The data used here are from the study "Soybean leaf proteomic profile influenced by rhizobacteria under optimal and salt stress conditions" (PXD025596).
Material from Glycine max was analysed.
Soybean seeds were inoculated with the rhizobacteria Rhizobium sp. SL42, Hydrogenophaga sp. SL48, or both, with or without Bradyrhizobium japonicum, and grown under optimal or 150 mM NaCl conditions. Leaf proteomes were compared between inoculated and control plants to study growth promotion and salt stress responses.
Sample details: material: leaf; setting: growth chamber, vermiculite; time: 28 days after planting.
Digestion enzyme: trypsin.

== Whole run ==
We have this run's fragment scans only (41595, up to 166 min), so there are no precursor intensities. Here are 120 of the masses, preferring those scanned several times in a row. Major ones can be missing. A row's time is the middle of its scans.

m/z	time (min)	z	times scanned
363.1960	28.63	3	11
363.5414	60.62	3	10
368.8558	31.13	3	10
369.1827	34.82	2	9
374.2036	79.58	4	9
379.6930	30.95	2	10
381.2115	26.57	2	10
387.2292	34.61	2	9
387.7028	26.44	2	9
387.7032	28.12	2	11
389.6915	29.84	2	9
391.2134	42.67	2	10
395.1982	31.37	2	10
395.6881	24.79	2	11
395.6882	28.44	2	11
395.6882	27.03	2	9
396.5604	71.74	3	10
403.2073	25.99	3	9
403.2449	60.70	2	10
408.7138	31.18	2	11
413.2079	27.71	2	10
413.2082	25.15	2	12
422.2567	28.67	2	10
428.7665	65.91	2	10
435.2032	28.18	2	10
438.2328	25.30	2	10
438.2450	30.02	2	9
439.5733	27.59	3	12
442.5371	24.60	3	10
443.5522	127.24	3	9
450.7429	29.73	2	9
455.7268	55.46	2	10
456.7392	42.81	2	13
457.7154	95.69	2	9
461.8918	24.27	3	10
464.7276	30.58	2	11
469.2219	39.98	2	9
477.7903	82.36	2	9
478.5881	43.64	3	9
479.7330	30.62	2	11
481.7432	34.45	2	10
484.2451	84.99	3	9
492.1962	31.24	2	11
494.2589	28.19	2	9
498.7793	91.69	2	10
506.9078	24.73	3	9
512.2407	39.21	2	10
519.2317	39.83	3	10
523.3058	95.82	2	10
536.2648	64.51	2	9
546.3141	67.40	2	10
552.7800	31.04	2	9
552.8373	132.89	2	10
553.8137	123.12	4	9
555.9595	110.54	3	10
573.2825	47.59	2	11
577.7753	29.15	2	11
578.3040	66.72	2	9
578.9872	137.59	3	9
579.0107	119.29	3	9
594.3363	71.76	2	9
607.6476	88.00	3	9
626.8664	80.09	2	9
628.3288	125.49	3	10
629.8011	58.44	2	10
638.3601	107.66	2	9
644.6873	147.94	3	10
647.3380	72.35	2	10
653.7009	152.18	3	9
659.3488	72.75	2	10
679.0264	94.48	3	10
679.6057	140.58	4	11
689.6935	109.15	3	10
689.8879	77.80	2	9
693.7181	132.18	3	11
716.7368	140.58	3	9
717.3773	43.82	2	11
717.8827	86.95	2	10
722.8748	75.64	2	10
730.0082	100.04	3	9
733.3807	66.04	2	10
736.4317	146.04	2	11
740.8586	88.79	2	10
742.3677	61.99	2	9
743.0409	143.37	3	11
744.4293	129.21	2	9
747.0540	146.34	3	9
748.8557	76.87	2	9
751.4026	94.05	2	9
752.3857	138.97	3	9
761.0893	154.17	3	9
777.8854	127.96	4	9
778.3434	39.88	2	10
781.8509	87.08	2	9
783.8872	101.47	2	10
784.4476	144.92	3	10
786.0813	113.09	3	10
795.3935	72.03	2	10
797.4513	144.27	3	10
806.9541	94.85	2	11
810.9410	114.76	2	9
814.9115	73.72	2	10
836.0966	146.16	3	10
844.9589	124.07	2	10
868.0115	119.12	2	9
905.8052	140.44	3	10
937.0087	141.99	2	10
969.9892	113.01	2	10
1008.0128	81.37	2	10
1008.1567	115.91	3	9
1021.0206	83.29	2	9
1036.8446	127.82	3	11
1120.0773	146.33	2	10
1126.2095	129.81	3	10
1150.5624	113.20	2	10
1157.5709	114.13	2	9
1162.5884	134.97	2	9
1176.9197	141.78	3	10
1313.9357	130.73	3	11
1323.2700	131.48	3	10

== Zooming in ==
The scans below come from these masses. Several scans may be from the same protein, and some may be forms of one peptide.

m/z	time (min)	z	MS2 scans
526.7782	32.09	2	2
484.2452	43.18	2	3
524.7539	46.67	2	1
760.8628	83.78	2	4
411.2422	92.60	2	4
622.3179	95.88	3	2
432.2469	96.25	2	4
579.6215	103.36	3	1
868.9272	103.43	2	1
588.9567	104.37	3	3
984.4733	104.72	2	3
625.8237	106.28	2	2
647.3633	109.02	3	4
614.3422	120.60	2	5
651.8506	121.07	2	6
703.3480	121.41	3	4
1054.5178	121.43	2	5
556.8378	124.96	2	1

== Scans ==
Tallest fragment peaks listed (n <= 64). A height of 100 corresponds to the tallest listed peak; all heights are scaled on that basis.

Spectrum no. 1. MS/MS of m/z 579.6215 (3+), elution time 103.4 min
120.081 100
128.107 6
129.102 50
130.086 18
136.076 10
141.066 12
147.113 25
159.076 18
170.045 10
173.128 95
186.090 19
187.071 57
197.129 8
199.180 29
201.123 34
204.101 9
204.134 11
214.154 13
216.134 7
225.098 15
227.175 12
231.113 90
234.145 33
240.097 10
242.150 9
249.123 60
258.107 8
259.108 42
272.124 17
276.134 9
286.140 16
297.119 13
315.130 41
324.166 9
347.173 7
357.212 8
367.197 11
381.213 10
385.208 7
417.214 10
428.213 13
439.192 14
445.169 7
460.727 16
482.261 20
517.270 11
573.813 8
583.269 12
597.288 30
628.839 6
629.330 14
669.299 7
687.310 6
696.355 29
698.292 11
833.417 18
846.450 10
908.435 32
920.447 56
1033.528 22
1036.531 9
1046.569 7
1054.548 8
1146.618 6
Top candidate: EFGEQLISHVDTFSK
P(correct): 99%
Protein: glutathione transferase (GSTL5, Q9FQ95)
Annotation:
120.081 100 immonium F
128.107 6 ?
129.102 50 y1-H2O
130.086 18 y1-NH3
136.076 10 ?
141.066 12 ?
147.113 25 y1
159.076 18 internal GE-CO
170.045 10 ?
173.128 95 internal IS-CO
186.090 19 ?
187.071 57 internal GE
197.129 8 ?
199.180 29 internal LI-CO
201.123 34 internal IS
204.101 9 ?
204.134 11 ?
214.154 13 internal QL-CO
216.134 7 y2-H2O
225.098 15 internal SH
227.175 12 internal LI
231.113 90 ?
234.145 33 y2
240.097 10 internal EQ-H2O
242.150 9 internal QL
249.123 60 a2
258.107 8 internal EQ
259.108 42 b2-H2O
272.124 17 ?
276.134 9 ?
286.140 16 ?
297.119 13 internal GEQ-H2O
315.130 41 internal GEQ
324.166 9 internal SHV
347.173 7 ?
357.212 8 ?
367.197 11 ?
381.213 10 y3
385.208 7 ?
417.214 10 y7++
428.213 13 internal GEQL
439.192 14 internal SHVD
445.169 7 b4-H2O
460.727 16 y8++
482.261 20 y4
517.270 11 y9++
573.813 8 y10++
583.269 12 ?
597.288 30 y5
628.839 6 y11-H2O++
629.330 14 y11-NH3++
669.299 7 ?
687.310 6 ?
696.355 29 y6
698.292 11 ?
833.417 18 y7
846.450 10 ?
908.435 32 ?
920.447 56 y8
1033.528 22 y9
1036.531 9 ?
1046.569 7 ?
1054.548 8 ?
1146.618 6 y10

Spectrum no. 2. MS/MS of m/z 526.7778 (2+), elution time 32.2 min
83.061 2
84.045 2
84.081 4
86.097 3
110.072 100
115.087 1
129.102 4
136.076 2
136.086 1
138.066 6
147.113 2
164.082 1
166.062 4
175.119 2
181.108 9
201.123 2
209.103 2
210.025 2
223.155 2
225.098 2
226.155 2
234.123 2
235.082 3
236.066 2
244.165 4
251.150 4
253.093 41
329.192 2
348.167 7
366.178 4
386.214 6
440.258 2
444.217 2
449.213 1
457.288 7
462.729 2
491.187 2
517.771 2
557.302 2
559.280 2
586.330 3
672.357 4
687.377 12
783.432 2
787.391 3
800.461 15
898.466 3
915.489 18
Top candidate: HDITEGRPK
P(correct): 99%
Protein: glutathione transferase (GSTL5, Q9FQ95)
Annotation:
83.061 2 ?
84.045 2 immonium E-H2O
84.081 4 immonium K-NH3
86.097 3 immonium L/I
110.072 100 immonium H
115.087 1 ?
129.102 4 y1-H2O
136.076 2 ?
136.086 1 ?
138.066 6 ?
147.113 2 y1
164.082 1 ?
166.062 4 ?
175.119 2 ?
181.108 9 ?
201.123 2 ?
209.103 2 ?
210.025 2 ?
223.155 2 ?
225.098 2 a2
226.155 2 y2-H2O
234.123 2 ?
235.082 3 b2-H2O
236.066 2 ?
244.165 4 y2
251.150 4 ?
253.093 41 b2
329.192 2 ?
348.167 7 b3-H2O
366.178 4 b3
386.214 6 ?
440.258 2 y4-NH3
444.217 2 internal TEGR
449.213 1 b4-H2O
457.288 7 y4
462.729 2 ?
491.187 2 ?
517.771 2 parent-H2O++
557.302 2 ?
559.280 2 ?
586.330 3 y5
672.357 4 ?
687.377 12 y6
783.432 2 y7-NH3
787.391 3 ?
800.461 15 y7
898.466 3 y8-NH3
915.489 18 y8

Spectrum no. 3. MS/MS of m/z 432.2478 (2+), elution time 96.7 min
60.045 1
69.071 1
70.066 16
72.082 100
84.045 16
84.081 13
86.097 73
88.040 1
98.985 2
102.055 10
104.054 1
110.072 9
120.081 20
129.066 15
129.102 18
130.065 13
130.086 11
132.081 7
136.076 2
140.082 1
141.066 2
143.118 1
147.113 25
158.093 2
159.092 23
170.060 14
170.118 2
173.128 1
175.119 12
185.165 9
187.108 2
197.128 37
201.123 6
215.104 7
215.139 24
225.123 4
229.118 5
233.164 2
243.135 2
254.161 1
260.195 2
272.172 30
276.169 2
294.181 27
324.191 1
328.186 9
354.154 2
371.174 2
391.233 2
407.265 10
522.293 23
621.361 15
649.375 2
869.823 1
Top candidate: EIVDLFK
P(correct): 98%
Protein: glutathione transferase (GSTL5, Q9FQ95)
Annotation:
60.045 1 ?
69.071 1 ?
70.066 16 ?
72.082 100 immonium V
84.045 16 immonium E-H2O
84.081 13 immonium K-NH3
86.097 73 immonium L/I
88.040 1 immonium D
98.985 2 ?
102.055 10 a1
104.054 1 ?
110.072 9 ?
120.081 20 immonium F
129.066 15 ?
129.102 18 y1-H2O
130.065 13 ?
130.086 11 y1-NH3
132.081 7 ?
136.076 2 ?
140.082 1 ?
141.066 2 ?
143.118 1 ?
147.113 25 y1
158.093 2 ?
159.092 23 ?
170.060 14 ?
170.118 2 ?
173.128 1 ?
175.119 12 ?
185.165 9 ?
187.108 2 internal VD-CO
197.128 37 ?
201.123 6 internal DL-CO
215.104 7 internal VD
215.139 24 a2
225.123 4 b2-H2O
229.118 5 internal DL
233.164 2 ?
243.135 2 b2
254.161 1 ?
260.195 2 ?
272.172 30 ?
276.169 2 y2-H2O
294.181 27 y2
324.191 1 b3-H2O
328.186 9 internal IVD
354.154 2 ?
371.174 2 ?
391.233 2 ?
407.265 10 y3
522.293 23 y4
621.361 15 y5
649.375 2 ?
869.823 1 ?

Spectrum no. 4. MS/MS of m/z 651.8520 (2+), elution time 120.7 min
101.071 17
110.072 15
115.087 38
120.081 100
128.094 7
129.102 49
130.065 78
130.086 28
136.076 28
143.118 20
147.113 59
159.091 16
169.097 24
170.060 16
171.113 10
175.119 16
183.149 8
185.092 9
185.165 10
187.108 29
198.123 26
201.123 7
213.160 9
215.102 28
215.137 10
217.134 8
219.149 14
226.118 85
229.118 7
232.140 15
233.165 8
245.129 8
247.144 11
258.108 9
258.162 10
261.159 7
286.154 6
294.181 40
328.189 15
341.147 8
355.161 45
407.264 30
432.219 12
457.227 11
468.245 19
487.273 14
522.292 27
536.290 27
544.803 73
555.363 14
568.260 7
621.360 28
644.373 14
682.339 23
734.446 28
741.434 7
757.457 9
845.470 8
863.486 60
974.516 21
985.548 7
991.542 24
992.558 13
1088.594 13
Compared with scan 3, the neutral mass is about 439.21 Da heavier. The peaks in common include scan 3's y1, y2, y3, y4 and y5. Shifted by that mass: scan 3's b2 to 682.339 (b6 here).
Top candidate: VDPQEIVDLFK
P(correct): 99%
Protein: glutathione transferase (GSTL5, Q9FQ95)
Annotation:
101.071 17 immonium Q
110.072 15 ?
115.087 38 ?
120.081 100 immonium F
128.094 7 ?
129.102 49 y1-H2O
130.065 78 ?
130.086 28 y1-NH3
136.076 28 ?
143.118 20 ?
147.113 59 y1
159.091 16 ?
169.097 24 ?
170.060 16 ?
171.113 10 ?
175.119 16 ?
183.149 8 ?
185.092 9 ?
185.165 10 internal IV-CO
187.108 29 a2
198.123 26 internal PQ-CO
201.123 7 internal DL-CO
213.160 9 internal IV
215.102 28 b2
215.137 10 ?
217.134 8 ?
219.149 14 ?
226.118 85 internal PQ
229.118 7 internal DL
232.140 15 ?
233.165 8 internal LF-CO
245.129 8 ?
247.144 11 ?
258.108 9 internal QE
258.162 10 ?
261.159 7 internal LF
286.154 6 ?
294.181 40 y2
328.189 15 internal IVD
341.147 8 internal DPQ
355.161 45 internal PQE
407.264 30 y3
432.219 12 ?
457.227 11 internal EIVD
468.245 19 internal PQEI
487.273 14 y8-H2O++
522.292 27 y4
536.290 27 y9-NH3++
544.803 73 y9++
555.363 14 ?
568.260 7 ?
621.360 28 y5
644.373 14 ?
682.339 23 b6
734.446 28 y6
741.434 7 ?
757.457 9 ?
845.470 8 y7-H2O
863.486 60 y7
974.516 21 y8-NH3
985.548 7 ?
991.542 24 y8
992.558 13 ?
1088.594 13 y9

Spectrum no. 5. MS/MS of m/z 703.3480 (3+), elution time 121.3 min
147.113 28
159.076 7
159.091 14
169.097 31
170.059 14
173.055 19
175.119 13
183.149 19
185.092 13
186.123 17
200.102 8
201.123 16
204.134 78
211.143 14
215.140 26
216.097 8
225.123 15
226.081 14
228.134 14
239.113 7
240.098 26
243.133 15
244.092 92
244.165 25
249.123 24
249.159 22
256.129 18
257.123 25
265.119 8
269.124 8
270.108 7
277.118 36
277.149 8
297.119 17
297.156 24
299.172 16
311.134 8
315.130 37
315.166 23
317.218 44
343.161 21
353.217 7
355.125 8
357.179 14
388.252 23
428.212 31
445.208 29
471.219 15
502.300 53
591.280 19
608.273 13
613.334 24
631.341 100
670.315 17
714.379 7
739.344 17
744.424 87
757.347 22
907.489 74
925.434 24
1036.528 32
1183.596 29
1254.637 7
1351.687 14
Top candidate: GDAVQQASPAFEYLENALGK
P(correct): 99%
Protein: glutathione transferase (GSTL5, Q9FQ95)
Annotation:
147.113 28 y1
159.076 7 internal AS
159.091 14 ?
169.097 31 internal PA
170.059 14 ?
173.055 19 b2
175.119 13 ?
183.149 19 ?
185.092 13 internal SP
186.123 17 y2-H2O
200.102 8 internal QA
201.123 16 ?
204.134 78 y2
211.143 14 ?
215.140 26 internal LE-CO
216.097 8 a3
225.123 15 internal LE-H2O
226.081 14 b3-H2O
228.134 14 internal VQ
239.113 7 ?
240.098 26 ?
243.133 15 internal LE
244.092 92 b3
244.165 25 ?
249.123 24 internal FE-CO
249.159 22 ?
256.129 18 internal ASP
257.123 25 internal QQ
265.119 8 ?
269.124 8 ?
270.108 7 ?
277.118 36 internal FE
277.149 8 ?
297.119 17 internal ENA-H2O
297.156 24 ?
299.172 16 internal AVQ
311.134 8 ?
315.130 37 internal ENA
315.166 23 a4
317.218 44 y3
343.161 21 b4
353.217 7 ?
355.125 8 ?
357.179 14 internal LEN
388.252 23 y4
428.212 31 internal LENA
445.208 29 internal PAFE
471.219 15 b5
502.300 53 y5
591.280 19 ?
608.273 13 internal PAFEY
613.334 24 y6-H2O
631.341 100 y6
670.315 17 b7
714.379 7 ?
739.344 17 ?
744.424 87 y7
757.347 22 b8
907.489 74 y8
925.434 24 b10
1036.528 32 y9
1183.596 29 y10
1254.637 7 y11
1351.687 14 y12

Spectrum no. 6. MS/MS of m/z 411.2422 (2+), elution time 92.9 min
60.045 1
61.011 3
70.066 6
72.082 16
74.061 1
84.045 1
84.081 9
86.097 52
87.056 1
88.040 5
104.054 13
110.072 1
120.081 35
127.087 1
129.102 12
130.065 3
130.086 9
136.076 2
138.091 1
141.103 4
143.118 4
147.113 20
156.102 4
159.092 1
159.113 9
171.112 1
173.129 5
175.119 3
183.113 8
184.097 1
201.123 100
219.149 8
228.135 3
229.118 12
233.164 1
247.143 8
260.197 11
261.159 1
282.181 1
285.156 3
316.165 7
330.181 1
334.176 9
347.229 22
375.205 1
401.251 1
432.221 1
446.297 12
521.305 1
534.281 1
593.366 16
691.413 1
Top candidate: DLFVSLK
P(correct): 85%
Other contenders: none of these, probability 15%
Protein: glutathione transferase (GSTL5, Q9FQ95)
Annotation:
60.045 1 immonium S
61.011 3 ?
70.066 6 ?
72.082 16 immonium V
74.061 1 ?
84.045 1 ?
84.081 9 immonium K-NH3
86.097 52 immonium L/I
87.056 1 ?
88.040 5 a1
104.054 13 ?
110.072 1 ?
120.081 35 immonium F
127.087 1 ?
129.102 12 y1-H2O
130.065 3 ?
130.086 9 y1-NH3
136.076 2 ?
138.091 1 ?
141.103 4 ?
143.118 4 ?
147.113 20 y1
156.102 4 ?
159.092 1 ?
159.113 9 ?
171.112 1 ?
173.129 5 ?
175.119 3 ?
183.113 8 ?
184.097 1 ?
201.123 100 a2
219.149 8 internal FV-CO
228.135 3 ?
229.118 12 b2
233.164 1 internal LF-CO
247.143 8 internal FV
260.197 11 y2
261.159 1 internal LF
282.181 1 ?
285.156 3 ?
316.165 7 internal FVS-H2O
330.181 1 ?
334.176 9 internal FVS
347.229 22 y3
375.205 1 ?
401.251 1 ?
432.221 1 ?
446.297 12 y4
521.305 1 ?
534.281 1 ?
593.366 16 y5
691.413 1 ?

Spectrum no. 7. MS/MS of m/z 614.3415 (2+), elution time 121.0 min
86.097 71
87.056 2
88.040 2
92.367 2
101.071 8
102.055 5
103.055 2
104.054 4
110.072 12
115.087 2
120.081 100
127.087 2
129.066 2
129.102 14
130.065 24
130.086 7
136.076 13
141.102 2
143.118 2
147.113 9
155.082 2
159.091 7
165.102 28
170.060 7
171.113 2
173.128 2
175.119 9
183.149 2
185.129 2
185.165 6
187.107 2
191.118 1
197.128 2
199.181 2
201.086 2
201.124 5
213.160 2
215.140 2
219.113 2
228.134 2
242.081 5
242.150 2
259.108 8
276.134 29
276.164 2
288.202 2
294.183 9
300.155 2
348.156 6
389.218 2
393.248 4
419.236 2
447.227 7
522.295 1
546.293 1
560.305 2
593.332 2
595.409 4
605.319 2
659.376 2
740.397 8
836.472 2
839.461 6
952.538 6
Top candidate: FQIVFAEVFK
P(correct): 99%
Protein: glutathione transferase (GSTL5, Q9FQ95)
Annotation:
86.097 71 immonium L/I
87.056 2 ?
88.040 2 ?
92.367 2 ?
101.071 8 immonium Q
102.055 5 immonium E
103.055 2 ?
104.054 4 ?
110.072 12 ?
115.087 2 ?
120.081 100 immonium F
127.087 2 ?
129.066 2 ?
129.102 14 y1-H2O
130.065 24 ?
130.086 7 y1-NH3
136.076 13 ?
141.102 2 ?
143.118 2 ?
147.113 9 y1
155.082 2 ?
159.091 7 ?
165.102 28 ?
170.060 7 ?
171.113 2 ?
173.128 2 ?
175.119 9 ?
183.149 2 ?
185.129 2 ?
185.165 6 internal IV-CO
187.107 2 ?
191.118 1 internal FA-CO
197.128 2 ?
199.181 2 ?
201.086 2 internal AE
201.124 5 ?
213.160 2 internal IV
215.140 2 ?
219.113 2 internal FA
228.134 2 ?
242.081 5 ?
242.150 2 internal QI
259.108 8 b2-NH3
276.134 29 b2
276.164 2 ?
288.202 2 ?
294.183 9 y2
300.155 2 internal AEV
348.156 6 internal FAE
389.218 2 b3
393.248 4 y3
419.236 2 ?
447.227 7 internal VFAE
522.295 1 y4
546.293 1 ?
560.305 2 ?
593.332 2 y5
595.409 4 ?
605.319 2 ?
659.376 2 ?
740.397 8 y6
836.472 2 ?
839.461 6 y7
952.538 6 y8

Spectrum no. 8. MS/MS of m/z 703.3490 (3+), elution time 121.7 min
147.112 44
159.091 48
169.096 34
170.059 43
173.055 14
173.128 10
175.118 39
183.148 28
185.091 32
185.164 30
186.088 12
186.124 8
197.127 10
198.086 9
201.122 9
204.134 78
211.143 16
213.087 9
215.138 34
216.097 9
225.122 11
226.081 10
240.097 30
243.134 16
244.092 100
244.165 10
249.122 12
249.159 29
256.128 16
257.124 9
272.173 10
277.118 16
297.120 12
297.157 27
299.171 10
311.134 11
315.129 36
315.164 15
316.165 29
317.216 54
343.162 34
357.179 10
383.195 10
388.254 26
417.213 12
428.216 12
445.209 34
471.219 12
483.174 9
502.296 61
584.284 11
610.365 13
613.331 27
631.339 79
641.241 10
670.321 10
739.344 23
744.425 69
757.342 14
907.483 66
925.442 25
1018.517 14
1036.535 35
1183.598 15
Same precursor as scan 5 and at about the same time. Recurring here: scan 5's y3, y4, y5, y6, y7, y8, y9 and y10.
Top candidate: GDAVQQASPAFEYLENALGK
P(correct): 99%
Protein: glutathione transferase (GSTL5, Q9FQ95)
Annotation:
147.112 44 y1
159.091 48 ?
169.096 34 internal PA
170.059 43 ?
173.055 14 b2
173.128 10 ?
175.118 39 ?
183.148 28 ?
185.091 32 internal SP
185.164 30 ?
186.088 12 internal NA
186.124 8 y2-H2O
197.127 10 ?
198.086 9 ?
201.122 9 ?
204.134 78 y2
211.143 16 ?
213.087 9 ?
215.138 34 internal LE-CO
216.097 9 a3
225.122 11 internal LE-H2O
226.081 10 b3-H2O
240.097 30 ?
243.134 16 internal LE
244.092 100 b3
244.165 10 ?
249.122 12 internal FE-CO
249.159 29 ?
256.128 16 internal ASP
257.124 9 internal QQ
272.173 10 ?
277.118 16 internal FE
297.120 12 internal ENA-H2O
297.157 27 ?
299.171 10 internal AVQ
311.134 11 ?
315.129 36 internal ENA
315.164 15 a4
316.165 29 internal PAF
317.216 54 y3
343.162 34 b4
357.179 10 ?
383.195 10 ?
388.254 26 y4
417.213 12 ?
428.216 12 internal LENA
445.209 34 internal PAFE
471.219 12 b5
483.174 9 ?
502.296 61 y5
584.284 11 ?
610.365 13 ?
613.331 27 y6-H2O
631.339 79 y6
641.241 10 ?
670.321 10 b7
739.344 23 b8-H2O
744.425 69 y7
757.342 14 b8
907.483 66 y8
925.442 25 b10
1018.517 14 y9-H2O
1036.535 35 y9
1183.598 15 y10

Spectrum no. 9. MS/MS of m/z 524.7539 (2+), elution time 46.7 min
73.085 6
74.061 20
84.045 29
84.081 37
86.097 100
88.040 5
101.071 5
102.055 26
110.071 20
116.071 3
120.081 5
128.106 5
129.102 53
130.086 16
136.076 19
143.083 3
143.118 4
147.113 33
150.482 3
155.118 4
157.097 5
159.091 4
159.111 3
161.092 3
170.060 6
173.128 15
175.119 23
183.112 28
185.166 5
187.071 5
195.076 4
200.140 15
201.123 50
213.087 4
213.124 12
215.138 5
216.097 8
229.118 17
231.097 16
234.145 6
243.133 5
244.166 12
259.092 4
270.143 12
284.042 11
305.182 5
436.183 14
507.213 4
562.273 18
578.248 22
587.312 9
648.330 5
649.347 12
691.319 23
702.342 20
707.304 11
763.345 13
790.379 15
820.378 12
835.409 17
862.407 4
Top candidate: EVLEAAC[+57.0215]EK
P(correct): 98%
Protein: glycine--tRNA ligase (GLYMA_03G110500, A0A368UIE1)
Annotation:
73.085 6 ?
74.061 20 ?
84.045 29 immonium E-H2O
84.081 37 immonium K-NH3
86.097 100 immonium L/I
88.040 5 ?
101.071 5 ?
102.055 26 a1
110.071 20 ?
116.071 3 ?
120.081 5 ?
128.106 5 ?
129.102 53 y1-H2O
130.086 16 y1-NH3
136.076 19 ?
143.083 3 ?
143.118 4 ?
147.113 33 y1
150.482 3 ?
155.118 4 ?
157.097 5 ?
159.091 4 ?
159.111 3 ?
161.092 3 ?
170.060 6 ?
173.128 15 ?
175.119 23 ?
183.112 28 ?
185.166 5 ?
187.071 5 ?
195.076 4 ?
200.140 15 ?
201.123 50 a2
213.087 4 ?
213.124 12 ?
215.138 5 ?
216.097 8 ?
229.118 17 b2
231.097 16 ?
234.145 6 ?
243.133 5 ?
244.166 12 ?
259.092 4 ?
270.143 12 ?
284.042 11 ?
305.182 5 ?
436.183 14 y3
507.213 4 y4
562.273 18 ?
578.248 22 ?
587.312 9 ?
648.330 5 ?
649.347 12 ?
691.319 23 ?
702.342 20 ?
707.304 11 y6
763.345 13 ?
790.379 15 ?
820.378 12 y7
835.409 17 ?
862.407 4 ?

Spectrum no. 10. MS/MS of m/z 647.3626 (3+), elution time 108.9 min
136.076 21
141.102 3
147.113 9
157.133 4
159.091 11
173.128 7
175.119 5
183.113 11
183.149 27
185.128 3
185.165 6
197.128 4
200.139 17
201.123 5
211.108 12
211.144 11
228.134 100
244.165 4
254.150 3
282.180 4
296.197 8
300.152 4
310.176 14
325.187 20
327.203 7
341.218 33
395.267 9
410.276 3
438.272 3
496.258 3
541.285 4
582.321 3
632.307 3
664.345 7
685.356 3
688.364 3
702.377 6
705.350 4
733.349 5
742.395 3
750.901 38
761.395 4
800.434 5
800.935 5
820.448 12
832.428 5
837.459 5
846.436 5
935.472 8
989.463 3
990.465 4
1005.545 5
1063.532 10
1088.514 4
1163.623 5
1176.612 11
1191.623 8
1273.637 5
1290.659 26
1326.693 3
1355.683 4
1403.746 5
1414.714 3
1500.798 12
Top candidate: INLVPINLQDRPAWYK
P(correct): 99%
Protein: glutathione transferase (GSTL5, Q9FQ95)
Annotation:
136.076 21 immonium Y
141.102 3 ?
147.113 9 y1
157.133 4 ?
159.091 11 immonium W
173.128 7 ?
175.119 5 ?
183.113 11 ?
183.149 27 internal PI-CO
185.128 3 ?
185.165 6 ?
197.128 4 internal VP
200.139 17 a2
201.123 5 ?
211.108 12 b2-NH3
211.144 11 internal PI
228.134 100 b2
244.165 4 ?
254.150 3 ?
282.180 4 ?
296.197 8 ?
300.152 4 ?
310.176 14 y2
325.187 20 internal PIN
327.203 7 internal NLV
341.218 33 b3
395.267 9 ?
410.276 3 ?
438.272 3 internal PINL
496.258 3 y3
541.285 4 ?
582.321 3 ?
632.307 3 ?
664.345 7 y5
685.356 3 ?
688.364 3 ?
702.377 6 y11++
705.350 4 ?
733.349 5 ?
742.395 3 y12-NH3++
750.901 38 y12++
761.395 4 ?
800.434 5 y13++
800.935 5 y13++ 13C
820.448 12 y6
832.428 5 ?
837.459 5 ?
846.436 5 ?
935.472 8 y7
989.463 3 ?
990.465 4 ?
1005.545 5 ?
1063.532 10 y8
1088.514 4 ?
1163.623 5 ?
1176.612 11 y9
1191.623 8 ?
1273.637 5 y10-NH3
1290.659 26 y10
1326.693 3 ?
1355.683 4 ?
1403.746 5 y11
1414.714 3 ?
1500.798 12 y12
Probable second peptide in the scan: KAQVEEFYVITWDSPK, charge 3, m/z 647.33; its peaks: 244.165 is y2, 632.307 is y5, 685.356 is b6, 733.349 is y6, 846.436 is y7

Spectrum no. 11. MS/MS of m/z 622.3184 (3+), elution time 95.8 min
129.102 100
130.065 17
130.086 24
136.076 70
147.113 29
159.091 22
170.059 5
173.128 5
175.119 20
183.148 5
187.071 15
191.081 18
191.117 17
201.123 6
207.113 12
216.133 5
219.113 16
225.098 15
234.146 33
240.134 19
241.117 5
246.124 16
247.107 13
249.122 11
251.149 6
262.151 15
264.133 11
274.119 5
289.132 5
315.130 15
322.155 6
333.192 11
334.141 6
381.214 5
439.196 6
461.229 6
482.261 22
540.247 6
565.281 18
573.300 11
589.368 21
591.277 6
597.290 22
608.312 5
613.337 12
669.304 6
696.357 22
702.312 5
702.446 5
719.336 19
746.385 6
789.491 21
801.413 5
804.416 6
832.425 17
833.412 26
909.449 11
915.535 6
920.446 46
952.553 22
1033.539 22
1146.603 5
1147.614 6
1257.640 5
Against scan 1, the neutral mass is about 128.09 Da heavier. Recurring here: that scan's y3, y4, y5, y6, y7, y8, y9 and y10.
Top candidate: KEFGEQLISHVDTFSK
P(correct): 99%
Protein: glutathione transferase (GSTL5, Q9FQ95)
Annotation:
129.102 100 y1-H2O
130.065 17 ?
130.086 24 y1-NH3
136.076 70 ?
147.113 29 y1
159.091 22 ?
170.059 5 ?
173.128 5 ?
175.119 20 ?
183.148 5 ?
187.071 15 ?
191.081 18 ?
191.117 17 ?
201.123 6 ?
207.113 12 ?
216.133 5 y2-H2O
219.113 16 ?
225.098 15 ?
234.146 33 y2
240.134 19 b2-H2O
241.117 5 b2-NH3
246.124 16 ?
247.107 13 ?
249.122 11 ?
251.149 6 ?
262.151 15 ?
264.133 11 ?
274.119 5 ?
289.132 5 ?
315.130 15 internal GEQ
322.155 6 ?
333.192 11 ?
334.141 6 internal EFG
381.214 5 y3
439.196 6 internal SHVD
461.229 6 ?
482.261 22 y4
540.247 6 ?
565.281 18 ?
573.300 11 ?
589.368 21 ?
591.277 6 b5
597.290 22 y5
608.312 5 ?
613.337 12 ?
669.304 6 ?
696.357 22 y6
702.312 5 b6-NH3
702.446 5 ?
719.336 19 b6
746.385 6 ?
789.491 21 ?
801.413 5 ?
804.416 6 y14++
832.425 17 b7
833.412 26 y7
909.449 11 ?
915.535 6 ?
920.446 46 y8
952.553 22 ?
1033.539 22 y9
1146.603 5 y10
1147.614 6 y10 13C
1257.640 5 y11-NH3

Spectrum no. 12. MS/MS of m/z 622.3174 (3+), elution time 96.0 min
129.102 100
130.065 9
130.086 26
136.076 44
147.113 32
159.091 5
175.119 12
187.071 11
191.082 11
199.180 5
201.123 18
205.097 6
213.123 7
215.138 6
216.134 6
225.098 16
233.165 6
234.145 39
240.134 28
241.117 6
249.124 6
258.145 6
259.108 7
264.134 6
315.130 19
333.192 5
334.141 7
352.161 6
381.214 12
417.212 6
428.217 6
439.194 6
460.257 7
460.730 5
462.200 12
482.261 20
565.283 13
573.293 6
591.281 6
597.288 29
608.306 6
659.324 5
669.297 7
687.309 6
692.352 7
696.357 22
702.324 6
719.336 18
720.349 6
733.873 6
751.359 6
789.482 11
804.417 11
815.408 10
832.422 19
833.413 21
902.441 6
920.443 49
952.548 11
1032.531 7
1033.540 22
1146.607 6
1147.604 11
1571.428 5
Same precursor as scan 11 and at about the same time. Shared peaks include that scan's y4, y5, y6, y7, y8, y9, y10 and y14++.
Top candidate: KEFGEQLISHVDTFSK
P(correct): 99%
Protein: glutathione transferase (GSTL5, Q9FQ95)
Annotation:
129.102 100 y1-H2O
130.065 9 ?
130.086 26 y1-NH3
136.076 44 ?
147.113 32 y1
159.091 5 ?
175.119 12 ?
187.071 11 internal GE
191.082 11 ?
199.180 5 ?
201.123 18 internal IS
205.097 6 internal FG
213.123 7 ?
215.138 6 ?
216.134 6 y2-H2O
225.098 16 internal SH
233.165 6 ?
234.145 39 y2
240.134 28 b2-H2O
241.117 6 b2-NH3
249.124 6 internal TF
258.145 6 b2
259.108 7 ?
264.134 6 ?
315.130 19 internal GEQ
333.192 5 ?
334.141 7 internal EFG
352.161 6 internal HVD
381.214 12 y3
417.212 6 y7++
428.217 6 internal GEQL
439.194 6 internal SHVD
460.257 7 ?
460.730 5 y8++
462.200 12 internal FGEQ
482.261 20 y4
565.283 13 ?
573.293 6 ?
591.281 6 b5
597.288 29 y5
608.306 6 ?
659.324 5 ?
669.297 7 ?
687.309 6 ?
692.352 7 b12++
696.357 22 y6
702.324 6 ?
719.336 18 b6
720.349 6 ?
733.873 6 b13-H2O++
751.359 6 ?
789.482 11 ?
804.417 11 y14++
815.408 10 ?
832.422 19 b7
833.413 21 y7
902.441 6 y8-H2O
920.443 49 y8
952.548 11 ?
1032.531 7 b9
1033.540 22 y9
1146.607 6 y10
1147.604 11 ?
1571.428 5 ?

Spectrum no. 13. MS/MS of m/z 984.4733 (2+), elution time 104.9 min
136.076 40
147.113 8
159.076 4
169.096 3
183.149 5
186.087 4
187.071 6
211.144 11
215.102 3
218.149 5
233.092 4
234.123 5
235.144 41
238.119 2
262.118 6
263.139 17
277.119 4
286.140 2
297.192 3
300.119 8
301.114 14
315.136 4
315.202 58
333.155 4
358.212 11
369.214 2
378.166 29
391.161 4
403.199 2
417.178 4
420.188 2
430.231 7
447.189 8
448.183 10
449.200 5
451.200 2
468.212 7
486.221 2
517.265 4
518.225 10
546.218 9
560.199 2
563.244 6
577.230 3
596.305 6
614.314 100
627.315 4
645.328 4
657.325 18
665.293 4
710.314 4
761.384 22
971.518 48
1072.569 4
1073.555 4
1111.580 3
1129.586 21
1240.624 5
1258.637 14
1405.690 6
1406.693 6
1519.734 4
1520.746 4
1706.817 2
Top candidate: YVDANFEGTPLFPSDPAK
P(correct): 99%
Protein: glutathione transferase (GSTL5, Q9FQ95)
Annotation:
136.076 40 immonium Y
147.113 8 y1
159.076 4 internal GT
169.096 3 internal PA
183.149 5 internal PL-CO
186.087 4 internal AN
187.071 6 internal DA
211.144 11 internal PL
215.102 3 internal VD
218.149 5 y2
233.092 4 ?
234.123 5 internal NF-CO
235.144 41 a2
238.119 2 ?
262.118 6 internal NF
263.139 17 b2
277.119 4 internal FE
286.140 2 internal VDA
297.192 3 y3-H2O
300.119 8 internal PSD
301.114 14 internal DAN
315.136 4 ?
315.202 58 y3
333.155 4 internal ANF
358.212 11 internal PLF
369.214 2 internal GTPL
378.166 29 b3
391.161 4 internal NFE
403.199 2 ?
417.178 4 ?
420.188 2 ?
430.231 7 y4
447.189 8 internal FPSD
448.183 10 internal DANF
449.200 5 b4
451.200 2 ?
468.212 7 ?
486.221 2 ?
517.265 4 y5
518.225 10 ?
546.218 9 b5-NH3
560.199 2 ?
563.244 6 b5
577.230 3 ?
596.305 6 y6-H2O
614.314 100 y6
627.315 4 ?
645.328 4 ?
657.325 18 internal PLFPSD
665.293 4 ?
710.314 4 b6
761.384 22 y7
971.518 48 y9
1072.569 4 y10
1073.555 4 ?
1111.580 3 y11-H2O
1129.586 21 y11
1240.624 5 y12-H2O
1258.637 14 y12
1405.690 6 y13
1406.693 6 y13 13C
1519.734 4 y14
1520.746 4 y14 13C
1706.817 2 ?

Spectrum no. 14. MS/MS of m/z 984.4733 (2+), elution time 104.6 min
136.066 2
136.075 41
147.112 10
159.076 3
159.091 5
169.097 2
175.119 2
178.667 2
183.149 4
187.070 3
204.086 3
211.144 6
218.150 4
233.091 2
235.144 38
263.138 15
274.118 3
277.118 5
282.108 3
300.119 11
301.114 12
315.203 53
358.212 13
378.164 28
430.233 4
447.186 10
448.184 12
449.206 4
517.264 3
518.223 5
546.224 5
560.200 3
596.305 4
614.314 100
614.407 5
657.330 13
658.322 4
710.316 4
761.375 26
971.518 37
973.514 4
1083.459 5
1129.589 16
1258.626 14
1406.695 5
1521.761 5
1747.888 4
Same precursor as scan 13 and at about the same time. The peaks in common include scan 13's y3, y4, y5, y6, y7, y9, y11 and y12.
Top candidate: YVDANFEGTPLFPSDPAK
P(correct): 99%
Protein: glutathione transferase (GSTL5, Q9FQ95)
Annotation:
136.066 2 ?
136.075 41 immonium Y
147.112 10 y1
159.076 3 internal GT
159.091 5 ?
169.097 2 internal PA
175.119 2 ?
178.667 2 ?
183.149 4 internal PL-CO
187.070 3 internal DA
204.086 3 ?
211.144 6 internal PL
218.150 4 y2
233.091 2 ?
235.144 38 a2
263.138 15 b2
274.118 3 ?
277.118 5 internal FE
282.108 3 internal PSD-H2O
300.119 11 internal PSD
301.114 12 internal DAN
315.203 53 y3
358.212 13 internal PLF
378.164 28 b3
430.233 4 y4
447.186 10 internal FPSD
448.184 12 internal DANF
449.206 4 b4
517.264 3 y5
518.223 5 ?
546.224 5 b5-NH3
560.200 3 ?
596.305 4 y6-H2O
614.314 100 y6
614.407 5 ?
657.330 13 ?
658.322 4 ?
710.316 4 b6
761.375 26 y7
971.518 37 y9
973.514 4 ?
1083.459 5 ?
1129.589 16 y11
1258.626 14 y12
1406.695 5 ?
1521.761 5 ?
1747.888 4 ?

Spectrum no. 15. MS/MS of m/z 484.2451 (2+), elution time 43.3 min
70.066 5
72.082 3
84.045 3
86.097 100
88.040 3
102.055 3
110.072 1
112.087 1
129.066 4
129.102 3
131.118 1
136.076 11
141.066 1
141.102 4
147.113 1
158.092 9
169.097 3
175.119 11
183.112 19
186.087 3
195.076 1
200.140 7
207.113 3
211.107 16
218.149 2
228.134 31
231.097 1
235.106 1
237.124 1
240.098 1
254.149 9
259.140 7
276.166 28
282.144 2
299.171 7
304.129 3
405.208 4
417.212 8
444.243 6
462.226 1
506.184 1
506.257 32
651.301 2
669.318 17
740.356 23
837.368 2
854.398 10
Top candidate: LNAYTETR
P(correct): 99%
Protein: glutathione transferase (GSTL5, Q9FQ95)
Annotation:
70.066 5 ?
72.082 3 ?
84.045 3 immonium E-H2O
86.097 100 immonium L/I
88.040 3 ?
102.055 3 immonium E
110.072 1 ?
112.087 1 immonium R-NH3
129.066 4 ?
129.102 3 ?
131.118 1 ?
136.076 11 immonium Y
141.066 1 ?
141.102 4 ?
147.113 1 ?
158.092 9 y1-NH3
169.097 3 ?
175.119 11 y1
183.112 19 ?
186.087 3 internal NA
195.076 1 ?
200.140 7 a2
207.113 3 internal AY-CO
211.107 16 b2-NH3
218.149 2 ?
228.134 31 b2
231.097 1 internal TE
235.106 1 internal AY
237.124 1 ?
240.098 1 ?
254.149 9 ?
259.140 7 y2-NH3
276.166 28 y2
282.144 2 b3-NH3
299.171 7 b3
304.129 3 ?
405.208 4 y3
417.212 8 ?
444.243 6 ?
462.226 1 ?
506.184 1 ?
506.257 32 y4
651.301 2 ?
669.318 17 y5
740.356 23 y6
837.368 2 y7-NH3
854.398 10 y7

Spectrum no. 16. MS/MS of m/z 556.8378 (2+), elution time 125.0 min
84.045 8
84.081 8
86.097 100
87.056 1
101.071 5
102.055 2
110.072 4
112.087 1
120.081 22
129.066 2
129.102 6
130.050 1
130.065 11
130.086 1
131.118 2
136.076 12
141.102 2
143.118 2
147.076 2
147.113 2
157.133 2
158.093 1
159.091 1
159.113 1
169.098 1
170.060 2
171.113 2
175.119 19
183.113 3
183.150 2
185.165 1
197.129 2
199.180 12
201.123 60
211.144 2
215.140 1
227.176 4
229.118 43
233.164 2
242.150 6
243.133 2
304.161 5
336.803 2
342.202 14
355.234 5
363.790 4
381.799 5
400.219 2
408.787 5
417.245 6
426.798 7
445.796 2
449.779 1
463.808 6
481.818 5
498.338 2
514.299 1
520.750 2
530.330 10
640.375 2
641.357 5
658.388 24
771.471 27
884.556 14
Top candidate: DLLLQLLER
P(correct): 99%
Protein: glycine--tRNA ligase (GLYMA_03G110500, A0A368UIE1)
Annotation:
84.045 8 immonium E-H2O
84.081 8 ?
86.097 100 immonium L/I
87.056 1 ?
101.071 5 immonium Q
102.055 2 immonium E
110.072 4 ?
112.087 1 immonium R-NH3
120.081 22 ?
129.066 2 ?
129.102 6 ?
130.050 1 ?
130.065 11 ?
130.086 1 ?
131.118 2 ?
136.076 12 ?
141.102 2 ?
143.118 2 ?
147.076 2 ?
147.113 2 ?
157.133 2 ?
158.093 1 y1-NH3
159.091 1 ?
159.113 1 ?
169.098 1 ?
170.060 2 ?
171.113 2 ?
175.119 19 y1
183.113 3 ?
183.150 2 ?
185.165 1 ?
197.129 2 ?
199.180 12 internal LL-CO
201.123 60 a2
211.144 2 ?
215.140 1 internal LE-CO
227.176 4 internal LL
229.118 43 b2
233.164 2 ?
242.150 6 internal LQ
243.133 2 internal LE
304.161 5 y2
336.803 2 ?
342.202 14 b3
355.234 5 internal LLQ
363.790 4 ?
381.799 5 ?
400.219 2 y3-NH3
408.787 5 ?
417.245 6 y3
426.798 7 ?
445.796 2 ?
449.779 1 ?
463.808 6 ?
481.818 5 ?
498.338 2 ?
514.299 1 ?
520.750 2 ?
530.330 10 y4
640.375 2 y5-H2O
641.357 5 y5-NH3
658.388 24 y5
771.471 27 y6
884.556 14 y7

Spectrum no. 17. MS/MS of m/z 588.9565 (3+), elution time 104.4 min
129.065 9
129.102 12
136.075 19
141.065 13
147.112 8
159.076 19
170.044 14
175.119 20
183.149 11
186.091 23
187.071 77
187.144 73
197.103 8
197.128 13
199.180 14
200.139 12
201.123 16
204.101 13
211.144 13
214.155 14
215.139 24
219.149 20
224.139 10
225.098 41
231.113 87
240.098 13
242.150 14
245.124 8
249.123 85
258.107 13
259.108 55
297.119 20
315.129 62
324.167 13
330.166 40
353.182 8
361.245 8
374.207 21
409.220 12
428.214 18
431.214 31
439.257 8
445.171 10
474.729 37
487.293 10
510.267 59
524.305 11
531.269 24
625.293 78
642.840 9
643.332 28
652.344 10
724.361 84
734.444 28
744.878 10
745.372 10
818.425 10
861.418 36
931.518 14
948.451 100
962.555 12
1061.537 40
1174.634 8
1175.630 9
Top candidate: EFGEQLISHVDTFSR
P(correct): 99%
Protein: a variant or close relative of glutathione transferase (GSTL5, Q9FQ95)
Annotation:
129.065 9 ?
129.102 12 ?
136.075 19 ?
141.065 13 ?
147.112 8 ?
159.076 19 internal GE-CO
170.044 14 ?
175.119 20 y1
183.149 11 ?
186.091 23 ?
187.071 77 internal GE
187.144 73 ?
197.103 8 internal SH-CO
197.128 13 ?
199.180 14 ?
200.139 12 ?
201.123 16 internal IS
204.101 13 ?
211.144 13 ?
214.155 14 internal QL-CO
215.139 24 ?
219.149 20 ?
224.139 10 ?
225.098 41 internal SH
231.113 87 ?
240.098 13 internal EQ-H2O
242.150 14 internal QL
245.124 8 y2-NH3
249.123 85 a2
258.107 13 internal EQ
259.108 55 b2-H2O
297.119 20 internal GEQ-H2O
315.129 62 internal GEQ
324.167 13 internal SHV
330.166 40 ?
353.182 8 ?
361.245 8 ?
374.207 21 ?
409.220 12 y3
428.214 18 internal GEQL
431.214 31 y7++
439.257 8 ?
445.171 10 b4-H2O
474.729 37 y8++
487.293 10 ?
510.267 59 y4
524.305 11 ?
531.269 24 y9++
625.293 78 y5
642.840 9 y11-H2O++
643.332 28 y11-NH3++
652.344 10 ?
724.361 84 y6
734.444 28 ?
744.878 10 y13++
745.372 10 ?
818.425 10 ?
861.418 36 y7
931.518 14 ?
948.451 100 y8
962.555 12 ?
1061.537 40 y9
1174.634 8 y10
1175.630 9 y10 13C

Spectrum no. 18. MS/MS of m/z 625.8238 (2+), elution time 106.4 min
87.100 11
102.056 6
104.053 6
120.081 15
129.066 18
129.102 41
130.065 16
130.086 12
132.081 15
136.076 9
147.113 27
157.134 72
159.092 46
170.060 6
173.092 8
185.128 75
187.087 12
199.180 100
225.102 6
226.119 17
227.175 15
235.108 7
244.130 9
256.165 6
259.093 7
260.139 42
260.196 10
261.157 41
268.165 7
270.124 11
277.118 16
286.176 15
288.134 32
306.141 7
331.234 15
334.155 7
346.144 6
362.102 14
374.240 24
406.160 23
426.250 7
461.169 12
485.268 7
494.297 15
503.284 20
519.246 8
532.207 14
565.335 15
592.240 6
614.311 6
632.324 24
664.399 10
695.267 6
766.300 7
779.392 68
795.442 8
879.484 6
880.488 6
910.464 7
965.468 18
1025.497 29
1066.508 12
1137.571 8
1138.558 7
Top candidate: LATWFEELNK
P(correct): 99%
Protein: glutathione transferase (GSTL5, Q9FQ95)
Annotation:
87.100 11 ?
102.056 6 immonium E
104.053 6 ?
120.081 15 immonium F
129.066 18 ?
129.102 41 y1-H2O
130.065 16 ?
130.086 12 y1-NH3
132.081 15 ?
136.076 9 ?
147.113 27 y1
157.134 72 a2
159.092 46 immonium W
170.060 6 ?
173.092 8 internal AT
185.128 75 b2
187.087 12 ?
199.180 100 ?
225.102 6 ?
226.119 17 ?
227.175 15 ?
235.108 7 ?
244.130 9 y2-NH3
256.165 6 ?
259.093 7 internal EE
260.139 42 internal TW-CO
260.196 10 ?
261.157 41 y2
268.165 7 b3-H2O
270.124 11 internal TW-H2O
277.118 16 internal FE
286.176 15 b3
288.134 32 internal TW
306.141 7 ?
331.234 15 ?
334.155 7 internal WF
346.144 6 ?
362.102 14 ?
374.240 24 y3
406.160 23 internal FEE
426.250 7 ?
461.169 12 ?
485.268 7 y4-H2O
494.297 15 ?
503.284 20 y4
519.246 8 internal FEEL
532.207 14 ?
565.335 15 ?
592.240 6 internal WFEE
614.311 6 y5-H2O
632.324 24 y5
664.399 10 ?
695.267 6 ?
766.300 7 ?
779.392 68 y6
795.442 8 ?
879.484 6 ?
880.488 6 ?
910.464 7 ?
965.468 18 y7
1025.497 29 ?
1066.508 12 y8
1137.571 8 y9
1138.558 7 ?
Probable second peptide in the scan: LIDDMVAYALK, charge 2, m/z 626.34; its peaks: 227.175 is b2, 260.196 is y2, 331.234 is y3, 494.297 is y4, 565.335 is y5, 664.399 is y6, 795.442 is y7, 910.464 is y8, 1025.497 is y9

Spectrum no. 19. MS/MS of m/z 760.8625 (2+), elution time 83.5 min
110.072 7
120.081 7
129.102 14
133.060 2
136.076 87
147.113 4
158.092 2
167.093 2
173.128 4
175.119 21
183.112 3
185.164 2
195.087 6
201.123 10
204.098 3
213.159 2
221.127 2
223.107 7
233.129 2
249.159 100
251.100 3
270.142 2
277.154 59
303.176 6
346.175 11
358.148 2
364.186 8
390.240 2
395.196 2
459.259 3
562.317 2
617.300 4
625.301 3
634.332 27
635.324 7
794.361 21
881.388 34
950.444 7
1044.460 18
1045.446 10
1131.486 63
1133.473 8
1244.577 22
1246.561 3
Top candidate: LYISYSC[+57.0215]PYAQR
P(correct): 99%
Protein: glutathione transferase (GSTL5, Q9FQ95)
Annotation:
110.072 7 ?
120.081 7 ?
129.102 14 ?
133.060 2 ?
136.076 87 immonium Y
147.113 4 ?
158.092 2 y1-NH3
167.093 2 ?
173.128 4 internal IS-CO
175.119 21 y1
183.112 3 internal IS-H2O
185.164 2 ?
195.087 6 ?
201.123 10 internal IS
204.098 3 ?
213.159 2 ?
221.127 2 ?
223.107 7 internal SY-CO
233.129 2 ?
249.159 100 a2
251.100 3 internal SY
270.142 2 ?
277.154 59 b2
303.176 6 y2
346.175 11 internal YIS-H2O
358.148 2 ?
364.186 8 internal YIS
390.240 2 b3
395.196 2 ?
459.259 3 b4-H2O
562.317 2 ?
617.300 4 y5-NH3
625.301 3 ?
634.332 27 y5
635.324 7 ?
794.361 21 y6
881.388 34 y7
950.444 7 ?
1044.460 18 y8
1045.446 10 ?
1131.486 63 y9
1133.473 8 ?
1244.577 22 y10
1246.561 3 ?

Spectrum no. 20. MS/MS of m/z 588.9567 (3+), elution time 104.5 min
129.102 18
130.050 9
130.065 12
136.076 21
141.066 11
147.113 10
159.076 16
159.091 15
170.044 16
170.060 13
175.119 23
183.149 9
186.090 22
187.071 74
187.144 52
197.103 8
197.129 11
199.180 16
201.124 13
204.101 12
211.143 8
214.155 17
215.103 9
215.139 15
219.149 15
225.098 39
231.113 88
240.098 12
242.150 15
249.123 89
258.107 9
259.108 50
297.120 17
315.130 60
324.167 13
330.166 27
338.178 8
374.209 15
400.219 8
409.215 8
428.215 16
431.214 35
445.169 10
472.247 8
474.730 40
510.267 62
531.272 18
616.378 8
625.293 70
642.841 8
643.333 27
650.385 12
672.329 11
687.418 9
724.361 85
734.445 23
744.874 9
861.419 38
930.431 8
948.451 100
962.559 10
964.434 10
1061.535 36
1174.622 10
The same precursor as scan 17 and at about the same time. The peaks in common include that scan's y7, y7++, y8, y8++, y9, y9++, y10 and y13++.
Top candidate: EFGEQLISHVDTFSR
P(correct): 99%
Protein: a variant or close relative of glutathione transferase (GSTL5, Q9FQ95)
Annotation:
129.102 18 ?
130.050 9 ?
130.065 12 ?
136.076 21 ?
141.066 11 ?
147.113 10 ?
159.076 16 internal GE-CO
159.091 15 ?
170.044 16 ?
170.060 13 ?
175.119 23 y1
183.149 9 ?
186.090 22 ?
187.071 74 internal GE
187.144 52 ?
197.103 8 internal SH-CO
197.129 11 ?
199.180 16 ?
201.124 13 internal IS
204.101 12 ?
211.143 8 ?
214.155 17 internal QL-CO
215.103 9 internal VD
215.139 15 ?
219.149 15 ?
225.098 39 internal SH
231.113 88 ?
240.098 12 internal EQ-H2O
242.150 15 internal QL
249.123 89 a2
258.107 9 internal EQ
259.108 50 b2-H2O
297.120 17 internal GEQ-H2O
315.130 60 internal GEQ
324.167 13 internal SHV
330.166 27 ?
338.178 8 ?
374.209 15 ?
400.219 8 ?
409.215 8 y3
428.215 16 internal GEQL
431.214 35 y7++
445.169 10 b4-H2O
472.247 8 ?
474.730 40 y8++
510.267 62 y4
531.272 18 y9++
616.378 8 ?
625.293 70 y5
642.841 8 y11-H2O++
643.333 27 y11-NH3++
650.385 12 ?
672.329 11 ?
687.418 9 ?
724.361 85 y6
734.445 23 ?
744.874 9 y13++
861.419 38 y7
930.431 8 ?
948.451 100 y8
962.559 10 ?
964.434 10 ?
1061.535 36 y9
1174.622 10 y10

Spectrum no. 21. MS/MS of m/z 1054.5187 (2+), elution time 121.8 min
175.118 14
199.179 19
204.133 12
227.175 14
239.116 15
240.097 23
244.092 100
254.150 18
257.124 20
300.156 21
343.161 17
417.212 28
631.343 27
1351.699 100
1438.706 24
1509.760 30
The same neutral mass as scan 5, in a different charge state and at about the same time. The peaks in common include that scan's b3, b4, y2, y6 and y12.
Top candidate: GDAVQQASPAFEYLENALGK
P(correct): 90%
Protein: glutathione transferase (GSTL5, Q9FQ95)
Annotation:
175.118 14 ?
199.179 19 ?
204.133 12 y2
227.175 14 ?
239.116 15 ?
240.097 23 ?
244.092 100 b3
254.150 18 ?
257.124 20 internal QQ
300.156 21 ?
343.161 17 b4
417.212 28 ?
631.343 27 y6
1351.699 100 y12
1438.706 24 y13
1509.760 30 y14

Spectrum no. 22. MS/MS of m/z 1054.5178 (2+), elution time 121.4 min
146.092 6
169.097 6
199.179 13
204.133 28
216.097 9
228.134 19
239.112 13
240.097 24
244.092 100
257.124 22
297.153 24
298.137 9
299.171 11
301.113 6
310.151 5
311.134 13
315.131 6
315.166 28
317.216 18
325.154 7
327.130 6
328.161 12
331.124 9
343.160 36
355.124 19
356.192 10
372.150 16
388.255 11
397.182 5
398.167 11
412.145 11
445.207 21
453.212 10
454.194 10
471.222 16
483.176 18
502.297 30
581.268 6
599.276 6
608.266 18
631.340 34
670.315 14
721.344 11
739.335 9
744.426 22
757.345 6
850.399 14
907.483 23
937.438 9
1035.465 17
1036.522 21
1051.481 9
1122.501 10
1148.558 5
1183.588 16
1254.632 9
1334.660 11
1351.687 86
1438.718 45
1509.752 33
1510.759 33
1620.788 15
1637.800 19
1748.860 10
Same neutral mass as scan 5, in a different charge state and at about the same time. Shared peaks include that scan's y5, y6, y7, y8, y9, y10, y11 and y12.
Top candidate: GDAVQQASPAFEYLENALGK
P(correct): 99%
Protein: glutathione transferase (GSTL5, Q9FQ95)
Annotation:
146.092 6 ?
169.097 6 internal PA
199.179 13 ?
204.133 28 y2
216.097 9 a3
228.134 19 internal VQ
239.112 13 ?
240.097 24 ?
244.092 100 b3
257.124 22 internal QQ
297.153 24 ?
298.137 9 ?
299.171 11 internal AVQ
301.113 6 ?
310.151 5 ?
311.134 13 ?
315.131 6 internal ENA
315.166 28 a4
317.216 18 y3
325.154 7 b4-H2O
327.130 6 ?
328.161 12 internal QQA
331.124 9 ?
343.160 36 b4
355.124 19 ?
356.192 10 internal VQQ
372.150 16 ?
388.255 11 y4
397.182 5 ?
398.167 11 ?
412.145 11 ?
445.207 21 internal PAFE
453.212 10 b5-H2O
454.194 10 b5-NH3
471.222 16 b5
483.176 18 ?
502.297 30 y5
581.268 6 b6-H2O
599.276 6 b6
608.266 18 internal PAFEY
631.340 34 y6
670.315 14 b7
721.344 11 ?
739.335 9 b8-H2O
744.426 22 y7
757.345 6 b8
850.399 14 ?
907.483 23 y8
937.438 9 ?
1035.465 17 ?
1036.522 21 y9
1051.481 9 ?
1122.501 10 ?
1148.558 5 ?
1183.588 16 y10
1254.632 9 y11
1334.660 11 y12-NH3
1351.687 86 y12
1438.718 45 y13
1509.752 33 y14
1510.759 33 y14 13C
1620.788 15 y15-NH3
1637.800 19 y15
1748.860 10 y16-NH3

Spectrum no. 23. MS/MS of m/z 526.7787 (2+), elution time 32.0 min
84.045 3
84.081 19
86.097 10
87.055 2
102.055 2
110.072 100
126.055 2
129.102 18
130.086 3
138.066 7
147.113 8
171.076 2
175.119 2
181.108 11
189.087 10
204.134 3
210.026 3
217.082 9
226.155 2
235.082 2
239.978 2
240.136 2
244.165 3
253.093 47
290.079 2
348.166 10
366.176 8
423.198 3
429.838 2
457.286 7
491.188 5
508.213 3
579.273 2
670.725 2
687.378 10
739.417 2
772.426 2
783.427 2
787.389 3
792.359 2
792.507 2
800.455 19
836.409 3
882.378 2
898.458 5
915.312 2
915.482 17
Same precursor as scan 2 and at about the same time. The peaks in common include that scan's b2, b3, y1, y2, y4, y6, y7 and y8.
Top candidate: HDITEGRPK
P(correct): 99%
Protein: glutathione transferase (GSTL5, Q9FQ95)
Annotation:
84.045 3 immonium E-H2O
84.081 19 immonium K-NH3
86.097 10 immonium L/I
87.055 2 ?
102.055 2 immonium E
110.072 100 immonium H
126.055 2 ?
129.102 18 y1-H2O
130.086 3 y1-NH3
138.066 7 ?
147.113 8 y1
171.076 2 ?
175.119 2 ?
181.108 11 ?
189.087 10 ?
204.134 3 ?
210.026 3 ?
217.082 9 ?
226.155 2 y2-H2O
235.082 2 b2-H2O
239.978 2 ?
240.136 2 ?
244.165 3 y2
253.093 47 b2
290.079 2 ?
348.166 10 b3-H2O
366.176 8 b3
423.198 3 ?
429.838 2 ?
457.286 7 y4
491.188 5 ?
508.213 3 ?
579.273 2 ?
670.725 2 ?
687.378 10 y6
739.417 2 ?
772.426 2 ?
783.427 2 y7-NH3
787.389 3 ?
792.359 2 b7-NH3
792.507 2 ?
800.455 19 y7
836.409 3 ?
882.378 2 ?
898.458 5 y8-NH3
915.312 2 ?
915.482 17 y8

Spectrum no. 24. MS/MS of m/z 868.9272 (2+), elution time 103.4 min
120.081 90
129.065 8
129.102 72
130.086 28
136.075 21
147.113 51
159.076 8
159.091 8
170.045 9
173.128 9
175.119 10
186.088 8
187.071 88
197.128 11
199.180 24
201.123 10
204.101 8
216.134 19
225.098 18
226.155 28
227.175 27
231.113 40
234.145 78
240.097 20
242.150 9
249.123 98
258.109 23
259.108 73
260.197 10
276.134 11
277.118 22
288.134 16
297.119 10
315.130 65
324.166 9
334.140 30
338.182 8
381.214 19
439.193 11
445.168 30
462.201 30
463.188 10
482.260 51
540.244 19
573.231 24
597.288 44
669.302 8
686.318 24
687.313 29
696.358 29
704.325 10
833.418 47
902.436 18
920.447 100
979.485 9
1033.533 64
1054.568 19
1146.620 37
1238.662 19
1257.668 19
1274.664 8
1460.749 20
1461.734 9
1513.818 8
The same neutral mass as scan 1, in a different charge state and at about the same time. Recurring here: scan 1's y3, y4, y5, y6, y7, y8, y9 and y10.
Top candidate: EFGEQLISHVDTFSK
P(correct): 99%
Protein: glutathione transferase (GSTL5, Q9FQ95)
Annotation:
120.081 90 immonium F
129.065 8 ?
129.102 72 y1-H2O
130.086 28 y1-NH3
136.075 21 ?
147.113 51 y1
159.076 8 internal GE-CO
159.091 8 ?
170.045 9 ?
173.128 9 internal IS-CO
175.119 10 ?
186.088 8 ?
187.071 88 internal GE
197.128 11 ?
199.180 24 internal LI-CO
201.123 10 internal IS
204.101 8 ?
216.134 19 y2-H2O
225.098 18 internal SH
226.155 28 ?
227.175 27 internal LI
231.113 40 ?
234.145 78 y2
240.097 20 internal EQ-H2O
242.150 9 internal QL
249.123 98 a2
258.109 23 internal EQ
259.108 73 b2-H2O
260.197 10 ?
276.134 11 ?
277.118 22 b2
288.134 16 ?
297.119 10 internal GEQ-H2O
315.130 65 internal GEQ
324.166 9 internal SHV
334.140 30 b3
338.182 8 internal ISH
381.214 19 y3
439.193 11 internal SHVD
445.168 30 b4-H2O
462.201 30 internal FGEQ
463.188 10 b4
482.260 51 y4
540.244 19 ?
573.231 24 b5-H2O
597.288 44 y5
669.302 8 ?
686.318 24 b6-H2O
687.313 29 ?
696.358 29 y6
704.325 10 b6
833.418 47 y7
902.436 18 y8-H2O
920.447 100 y8
979.485 9 ?
1033.533 64 y9
1054.568 19 ?
1146.620 37 y10
1238.662 19 ?
1257.668 19 ?
1274.664 8 y11
1460.749 20 y13
1461.734 9 ?
1513.818 8 ?

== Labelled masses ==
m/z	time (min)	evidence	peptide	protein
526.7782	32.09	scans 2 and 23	HDITEGRPK	GSTL5
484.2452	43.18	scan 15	LNAYTETR	GSTL5
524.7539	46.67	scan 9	EVLEAAC[+57.0215]EK	glycine--tRNA ligase (A0A368UIE1)
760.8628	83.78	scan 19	LYISYSC[+57.0215]PYAQR	GSTL5
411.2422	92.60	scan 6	DLFVSLK	GSTL5
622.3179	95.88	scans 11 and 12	KEFGEQLISHVDTFSK	GSTL5
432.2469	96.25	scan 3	EIVDLFK	GSTL5
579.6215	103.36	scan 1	EFGEQLISHVDTFSK	GSTL5
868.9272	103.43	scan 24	EFGEQLISHVDTFSK	GSTL5
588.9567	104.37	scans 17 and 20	EFGEQLISHVDTFSR	a variant or close relative of GSTL5
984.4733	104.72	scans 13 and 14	YVDANFEGTPLFPSDPAK	GSTL5
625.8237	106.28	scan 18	LATWFEELNK	GSTL5
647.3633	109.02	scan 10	INLVPINLQDRPAWYK	GSTL5
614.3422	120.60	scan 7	FQIVFAEVFK	GSTL5
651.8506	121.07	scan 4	VDPQEIVDLFK	GSTL5
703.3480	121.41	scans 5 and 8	GDAVQQASPAFEYLENALGK	GSTL5
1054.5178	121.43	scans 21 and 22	GDAVQQASPAFEYLENALGK	GSTL5
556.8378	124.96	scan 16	DLLLQLLER	glycine--tRNA ligase (A0A368UIE1)

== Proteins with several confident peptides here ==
- Scans 1, 2, 3, 4, 5, 6, 7, 8, 10, 11, 12, 13, 14, 15, 17, 18, 19, 20, 21, 22, 23 and 24: 14 peptides of glutathione transferase (GSTL5, Q9FQ95) or of its close relatives.
- Scans 9 and 16: 2 peptides of glycine--tRNA ligase (GLYMA_03G110500, A0A368UIE1). These scans cover residues 402-410 and 441-449 of its 1099 residues.